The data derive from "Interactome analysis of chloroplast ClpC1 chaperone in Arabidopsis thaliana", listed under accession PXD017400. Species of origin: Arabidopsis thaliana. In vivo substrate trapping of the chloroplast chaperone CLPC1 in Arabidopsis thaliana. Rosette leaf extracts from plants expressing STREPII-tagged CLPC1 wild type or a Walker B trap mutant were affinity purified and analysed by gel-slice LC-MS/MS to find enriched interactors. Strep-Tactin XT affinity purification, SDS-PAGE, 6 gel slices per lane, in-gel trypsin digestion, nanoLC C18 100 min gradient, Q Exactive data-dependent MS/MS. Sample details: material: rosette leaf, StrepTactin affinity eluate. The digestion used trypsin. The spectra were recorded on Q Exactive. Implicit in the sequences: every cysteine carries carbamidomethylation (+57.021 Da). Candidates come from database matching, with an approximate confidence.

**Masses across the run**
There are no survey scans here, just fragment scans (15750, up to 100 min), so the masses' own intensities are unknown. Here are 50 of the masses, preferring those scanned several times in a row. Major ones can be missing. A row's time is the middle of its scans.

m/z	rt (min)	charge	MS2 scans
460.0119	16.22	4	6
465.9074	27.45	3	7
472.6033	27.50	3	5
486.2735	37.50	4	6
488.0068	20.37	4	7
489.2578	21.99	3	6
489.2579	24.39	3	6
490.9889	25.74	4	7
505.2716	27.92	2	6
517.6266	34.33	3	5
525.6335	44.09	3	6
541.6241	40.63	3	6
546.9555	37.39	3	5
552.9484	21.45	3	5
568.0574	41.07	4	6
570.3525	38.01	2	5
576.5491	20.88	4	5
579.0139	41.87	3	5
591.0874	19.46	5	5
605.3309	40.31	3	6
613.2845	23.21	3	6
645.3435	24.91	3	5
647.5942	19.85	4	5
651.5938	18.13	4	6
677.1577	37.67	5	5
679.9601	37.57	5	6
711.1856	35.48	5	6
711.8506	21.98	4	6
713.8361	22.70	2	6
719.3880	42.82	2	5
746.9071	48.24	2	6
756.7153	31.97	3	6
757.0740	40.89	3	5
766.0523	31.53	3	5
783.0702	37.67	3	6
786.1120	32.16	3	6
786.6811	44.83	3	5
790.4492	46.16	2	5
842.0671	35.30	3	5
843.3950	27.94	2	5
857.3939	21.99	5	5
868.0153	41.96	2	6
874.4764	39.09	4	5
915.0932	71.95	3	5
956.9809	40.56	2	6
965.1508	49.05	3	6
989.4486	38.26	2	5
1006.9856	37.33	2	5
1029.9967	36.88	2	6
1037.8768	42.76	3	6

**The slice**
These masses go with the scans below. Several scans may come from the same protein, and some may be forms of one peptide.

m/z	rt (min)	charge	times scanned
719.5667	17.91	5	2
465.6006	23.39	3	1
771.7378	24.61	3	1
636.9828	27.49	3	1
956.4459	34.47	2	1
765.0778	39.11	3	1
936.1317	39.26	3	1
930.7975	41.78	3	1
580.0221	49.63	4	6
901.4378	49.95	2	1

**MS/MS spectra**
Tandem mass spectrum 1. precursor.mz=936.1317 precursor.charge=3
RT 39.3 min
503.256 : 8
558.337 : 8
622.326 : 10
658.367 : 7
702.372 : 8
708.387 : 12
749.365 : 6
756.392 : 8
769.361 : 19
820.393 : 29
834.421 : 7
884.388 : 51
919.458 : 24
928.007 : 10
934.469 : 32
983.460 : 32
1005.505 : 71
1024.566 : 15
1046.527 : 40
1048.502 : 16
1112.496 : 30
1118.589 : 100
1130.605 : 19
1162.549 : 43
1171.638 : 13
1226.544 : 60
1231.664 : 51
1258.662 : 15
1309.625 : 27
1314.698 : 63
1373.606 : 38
Potential peptides:
* LKDSQNTFALLTTFNEVDM[Oxidation]TNLM[Oxidation]K [90%]
Source protein: Dihydrolipoyllysine-residue succinyltransferase component of 2-oxoglutarate dehydrogenase complex 2, mitochondrial (At4g26910, Q8H107) (or a close relative)
Fragment assignments:
* 503.256 = b9++
* 622.326 = y5
* 708.387 = b13-H2O++
* 769.361 = y6
* 820.393 = y7-CH4SO
* 884.388 = y7
* 919.458 = y8-CH4SO
* 934.469 = b8
* 983.460 = y8
* 1005.505 = b9
* 1048.502 = y9-CH4SO
* 1112.496 = y9
* 1118.589 = b10
* 1162.549 = y10-CH4SO
* 1226.544 = y10
* 1231.664 = b11
* 1373.606 = y11

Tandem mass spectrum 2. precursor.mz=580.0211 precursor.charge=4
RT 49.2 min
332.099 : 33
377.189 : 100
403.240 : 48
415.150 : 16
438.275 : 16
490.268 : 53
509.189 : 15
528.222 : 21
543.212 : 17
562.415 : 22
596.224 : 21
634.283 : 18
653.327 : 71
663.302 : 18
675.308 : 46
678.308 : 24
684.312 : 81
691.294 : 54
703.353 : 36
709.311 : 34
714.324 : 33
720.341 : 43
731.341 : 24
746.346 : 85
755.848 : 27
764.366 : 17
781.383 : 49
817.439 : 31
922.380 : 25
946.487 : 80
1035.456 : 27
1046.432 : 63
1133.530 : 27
Potential peptides: not identified

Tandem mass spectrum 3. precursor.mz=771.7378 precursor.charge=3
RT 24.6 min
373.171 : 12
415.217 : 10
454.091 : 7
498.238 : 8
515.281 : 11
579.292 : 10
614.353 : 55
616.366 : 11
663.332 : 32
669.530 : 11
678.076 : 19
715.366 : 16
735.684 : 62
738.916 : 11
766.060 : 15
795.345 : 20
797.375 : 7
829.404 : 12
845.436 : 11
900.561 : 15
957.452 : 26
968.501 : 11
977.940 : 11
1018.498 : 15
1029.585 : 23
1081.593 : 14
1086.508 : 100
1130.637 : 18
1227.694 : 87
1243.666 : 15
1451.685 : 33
Potential peptides:
* KEDTQLNAGEPTEEGIKNVIK [90%]
Source protein: Protein EXECUTER 2, chloroplastic (EX2, Q94AT5)
Fragment assignments:
* 373.171 = b3
* 614.353 = y11++
* 715.366 = b6
* 766.060 = prec-NH3+++
* 829.404 = b7
* 900.561 = y8
* 957.452 = b9
* 1018.498 = b19-H2O++
* 1029.585 = y9
* 1086.508 = b10
* 1130.637 = y10
* 1227.694 = y11

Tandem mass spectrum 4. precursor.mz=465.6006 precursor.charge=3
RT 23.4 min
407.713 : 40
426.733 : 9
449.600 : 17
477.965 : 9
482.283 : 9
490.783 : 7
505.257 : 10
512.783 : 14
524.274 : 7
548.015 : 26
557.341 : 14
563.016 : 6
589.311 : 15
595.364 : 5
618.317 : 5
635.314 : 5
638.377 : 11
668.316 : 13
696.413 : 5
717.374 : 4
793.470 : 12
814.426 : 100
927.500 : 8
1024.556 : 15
Potential peptides:
* TGLVPLPQHAAYK [90%]
Source protein: UPF0496 protein At3g28290 (At3g28290, P0DI78)
Fragment assignments:
* 407.713 = y7++
* 512.783 = y9++
* 589.311 = y5
* 668.316 = int PQHAAY
* 717.374 = y6
* 814.426 = y7
* 927.500 = y8
* 1024.556 = y9

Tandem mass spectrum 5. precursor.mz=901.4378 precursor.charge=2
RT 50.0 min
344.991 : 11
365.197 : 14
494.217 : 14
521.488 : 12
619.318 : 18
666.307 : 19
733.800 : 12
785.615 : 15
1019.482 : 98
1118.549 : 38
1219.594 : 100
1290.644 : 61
Potential peptides:
* [Gln->pyro-Glu]-QAISEATVDDAVAEIMR [90%]
Source protein: Protein EXECUTER 2, chloroplastic (EX2, Q94AT5)
Fragment assignments:
* 494.217 = b5-H2O
* 619.318 = y5
* 666.307 = b7-H2O
* 1019.482 = y9
* 1118.549 = y10
* 1219.594 = y11
* 1290.644 = y12

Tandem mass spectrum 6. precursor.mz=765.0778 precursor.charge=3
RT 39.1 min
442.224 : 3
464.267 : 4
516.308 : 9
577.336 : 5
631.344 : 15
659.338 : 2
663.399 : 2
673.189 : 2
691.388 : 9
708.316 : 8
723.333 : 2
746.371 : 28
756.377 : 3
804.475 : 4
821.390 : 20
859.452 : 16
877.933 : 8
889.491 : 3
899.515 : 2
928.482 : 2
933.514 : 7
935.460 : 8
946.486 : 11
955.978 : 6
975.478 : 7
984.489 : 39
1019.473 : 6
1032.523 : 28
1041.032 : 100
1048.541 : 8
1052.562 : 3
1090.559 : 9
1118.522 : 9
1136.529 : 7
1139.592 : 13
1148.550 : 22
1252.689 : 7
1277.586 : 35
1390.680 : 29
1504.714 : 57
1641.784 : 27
Potential peptides:
* LVIGGVLHNIEDSSIDDEIVR [99%]
Source protein: Protein EXECUTER 2, chloroplastic (EX2, Q94AT5)
Fragment assignments:
* 631.344 = y5
* 746.371 = y6
* 821.390 = y14++
* 859.452 = y7
* 877.933 = y15++
* 928.482 = y8-H2O
* 946.486 = y8
* 955.978 = y17++
* 975.478 = y18-H2O++
* 984.489 = y18++
* 1032.523 = y19-NH3++
* 1041.032 = y19++
* 1090.559 = y20++
* 1148.550 = y10
* 1277.586 = y11
* 1390.680 = y12
* 1504.714 = y13
* 1641.784 = y14

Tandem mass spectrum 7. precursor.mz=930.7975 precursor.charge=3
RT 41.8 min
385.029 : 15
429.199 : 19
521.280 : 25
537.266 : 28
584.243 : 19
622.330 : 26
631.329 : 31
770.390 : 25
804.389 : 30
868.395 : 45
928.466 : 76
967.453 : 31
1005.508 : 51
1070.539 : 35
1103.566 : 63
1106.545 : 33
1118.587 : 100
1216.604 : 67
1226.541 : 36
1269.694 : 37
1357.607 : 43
Compared with scan 1, this peptide measures about 16.00 Da lighter. Shared peaks include scan 1's b9, b10 and y5. Shifted by that mass: that scan's y7 to 868.395, y8 to 967.453, y11 to 1357.607.
Potential peptides:
* LKDSQNTFALLTTFNEVDMTNLM[Oxidation]K [85%]
Source protein: Dihydrolipoyllysine-residue succinyltransferase component of 2-oxoglutarate dehydrogenase complex 2, mitochondrial (At4g26910, Q8H107) (or a close relative)
Fragment assignments:
* 521.280 = y4
* 622.330 = y5
* 868.395 = y7
* 967.453 = y8
* 1005.508 = b9
* 1118.587 = b10
* 1357.607 = y11

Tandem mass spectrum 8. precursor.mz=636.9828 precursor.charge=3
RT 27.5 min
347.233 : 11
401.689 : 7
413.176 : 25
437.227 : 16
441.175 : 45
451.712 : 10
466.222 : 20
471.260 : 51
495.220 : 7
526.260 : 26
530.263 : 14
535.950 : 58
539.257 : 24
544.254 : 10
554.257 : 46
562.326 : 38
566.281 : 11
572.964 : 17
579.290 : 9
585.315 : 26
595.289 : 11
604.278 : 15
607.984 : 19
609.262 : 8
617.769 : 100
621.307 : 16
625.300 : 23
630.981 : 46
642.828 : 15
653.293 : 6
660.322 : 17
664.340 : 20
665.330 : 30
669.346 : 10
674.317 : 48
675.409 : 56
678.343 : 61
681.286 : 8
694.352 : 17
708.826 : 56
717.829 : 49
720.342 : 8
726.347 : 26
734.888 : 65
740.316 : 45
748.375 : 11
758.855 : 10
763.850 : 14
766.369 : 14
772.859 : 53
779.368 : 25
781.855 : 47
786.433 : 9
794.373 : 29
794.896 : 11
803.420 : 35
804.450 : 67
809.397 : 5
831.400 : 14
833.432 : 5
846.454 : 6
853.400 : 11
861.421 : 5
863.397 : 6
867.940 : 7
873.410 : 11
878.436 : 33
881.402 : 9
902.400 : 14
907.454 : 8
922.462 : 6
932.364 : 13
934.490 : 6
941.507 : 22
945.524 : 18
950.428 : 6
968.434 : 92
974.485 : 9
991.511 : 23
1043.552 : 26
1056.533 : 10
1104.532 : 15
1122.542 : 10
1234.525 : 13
Potential peptides:
* SSEHLADLDHEISQVTK [99%]
Source protein: LEC14B homolog (T4I9.10, Q9ZT99)
Fragment assignments:
* 347.233 = y3
* 413.176 = a4
* 441.175 = b4
* 471.260 = y8++
* 495.220 = int LDHE
* 526.260 = a5
* 535.950 = y14+++
* 544.254 = b10-H2O++
* 554.257 = b5
* 562.326 = y5
* 585.315 = y10++
* 617.769 = b11++
* 625.300 = b6
* 630.981 = prec-H2O+++
* 642.828 = y11++
* 669.346 = y12-H2O++
* 674.317 = b12++
* 675.409 = y6
* 678.343 = y12++
* 708.826 = b13-H2O++
* 717.829 = b13++
* 734.888 = y13++
* 740.316 = b7
* 772.859 = b14-H2O++
* 781.855 = b14++
* 786.433 = y7-H2O
* 794.896 = y14-NH3++
* 803.420 = y14++
* 804.450 = y7
* 831.400 = b15++
* 853.400 = b8
* 867.940 = y15++
* 873.410 = b16-NH3++
* 941.507 = y8
* 950.428 = b9-H2O
* 968.434 = b9
* 1056.533 = y9
* 1234.525 = b11

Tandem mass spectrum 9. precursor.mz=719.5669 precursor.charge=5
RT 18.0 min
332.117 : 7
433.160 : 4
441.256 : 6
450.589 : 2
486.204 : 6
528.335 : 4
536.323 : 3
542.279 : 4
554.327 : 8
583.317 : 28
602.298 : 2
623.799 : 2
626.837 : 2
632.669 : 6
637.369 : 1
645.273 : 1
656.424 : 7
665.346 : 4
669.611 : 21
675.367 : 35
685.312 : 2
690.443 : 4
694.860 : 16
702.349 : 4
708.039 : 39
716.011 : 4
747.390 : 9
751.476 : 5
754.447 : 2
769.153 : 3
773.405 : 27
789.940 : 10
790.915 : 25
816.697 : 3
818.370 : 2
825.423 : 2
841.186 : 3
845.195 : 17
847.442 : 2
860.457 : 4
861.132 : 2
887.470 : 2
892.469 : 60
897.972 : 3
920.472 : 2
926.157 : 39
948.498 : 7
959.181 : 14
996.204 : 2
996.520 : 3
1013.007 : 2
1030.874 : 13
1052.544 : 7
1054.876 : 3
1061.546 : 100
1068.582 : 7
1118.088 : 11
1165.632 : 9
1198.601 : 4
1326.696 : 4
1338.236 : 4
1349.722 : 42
Potential peptides:
* SEDTASQVTPSQKIPETTDTKPSPPAEDKQKPR [99%]
Source protein: Dihydrolipoyllysine-residue succinyltransferase component of 2-oxoglutarate dehydrogenase complex 2, mitochondrial (At4g26910, Q8H107)
Fragment assignments:
* 433.160 = b4
* 528.335 = y4
* 583.317 = y10++
* 626.837 = y11++
* 632.669 = y17+++
* 645.273 = int PETTDT
* 656.424 = y5
* 675.367 = y12++
* 708.039 = y19+++
* 789.940 = y14++
* 847.442 = y15++
* 892.469 = y24+++
* 897.972 = y16++
* 926.157 = y25+++
* 948.498 = y17++
* 959.181 = y26+++
* 1013.007 = y18++
* 1030.874 = y28+++
* 1052.544 = y19-H2O++
* 1061.546 = y19++
* 1068.582 = y9
* 1118.088 = y20++
* 1165.632 = y10
* 1198.601 = prec+++
* 1349.722 = y12

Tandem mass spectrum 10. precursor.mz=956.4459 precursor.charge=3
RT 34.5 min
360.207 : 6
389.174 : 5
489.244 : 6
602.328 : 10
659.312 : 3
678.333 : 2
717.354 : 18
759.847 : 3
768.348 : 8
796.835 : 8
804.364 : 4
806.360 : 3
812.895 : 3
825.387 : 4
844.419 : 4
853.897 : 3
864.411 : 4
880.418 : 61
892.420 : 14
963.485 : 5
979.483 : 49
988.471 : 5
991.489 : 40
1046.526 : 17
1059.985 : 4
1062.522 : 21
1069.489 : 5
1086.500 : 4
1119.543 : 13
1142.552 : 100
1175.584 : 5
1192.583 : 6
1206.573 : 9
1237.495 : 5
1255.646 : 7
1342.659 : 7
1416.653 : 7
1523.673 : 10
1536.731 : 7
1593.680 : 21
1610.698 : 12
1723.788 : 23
Potential peptides:
* FSTDGREVVAGSSDDSIYVYDLEANR via the M+2 peak [99%]
Source protein: LEC14B homolog (T4I9.10, Q9ZT99)
Fragment assignments:
* 489.244 = y4
* 602.328 = y5
* 717.354 = y6
* 796.835 = b16-H2O++
* 880.418 = y7
* 892.420 = b8
* 979.483 = y8
* 991.489 = b9
* 1062.522 = b10
* 1119.543 = b11
* 1142.552 = y9
* 1206.573 = b12
* 1255.646 = y10
* 1342.659 = y11
* 1523.673 = b15
* 1593.680 = b16-NH3
* 1610.698 = b16
* 1723.788 = b17

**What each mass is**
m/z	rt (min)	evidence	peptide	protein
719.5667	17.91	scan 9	SEDTASQVTPSQKIPETTDTKPSPPAEDKQKPR	At4g26910
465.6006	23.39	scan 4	TGLVPLPQHAAYK	At3g28290
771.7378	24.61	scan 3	KEDTQLNAGEPTEEGIKNVIK	EX2
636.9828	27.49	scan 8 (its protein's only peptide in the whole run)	SSEHLADLDHEISQVTK	T4I9.10 (rests on one peptide)
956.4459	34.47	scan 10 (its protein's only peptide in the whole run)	FSTDGREVVAGSSDDSIYVYDLEANR via the M+2 peak	T4I9.10 (rests on one peptide)
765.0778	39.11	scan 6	LVIGGVLHNIEDSSIDDEIVR	EX2
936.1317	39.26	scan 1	LKDSQNTFALLTTFNEVDM[Oxidation]TNLM[Oxidation]K	At4g26910 (or a close relative)
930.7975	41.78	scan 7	LKDSQNTFALLTTFNEVDMTNLM[Oxidation]K	At4g26910 (or a close relative)
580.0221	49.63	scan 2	not assigned	-
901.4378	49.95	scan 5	[Gln->pyro-Glu]-QAISEATVDDAVAEIMR	EX2

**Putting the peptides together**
- Scans 1, 7 and 9: 2 peptides of Dihydrolipoyllysine-residue succinyltransferase component of 2-oxoglutarate dehydrogenase complex 2, mitochondrial (At4g26910, Q8H107). These scans cover residues 169-201 and 251-274 of its 464 residues. 1 of the peptides could also come from a close relative.
- Scans 3, 5 and 6: 3 peptides of Protein EXECUTER 2, chloroplastic (EX2, Q94AT5). These scans cover residues 130-146, 281-301 and 379-399 of its 651 residues.
- Scans 8 and 10: 2 peptides of LEC14B homolog (T4I9.10, Q9ZT99). These scans cover residues 107-123 and 299-324 of its 555 residues.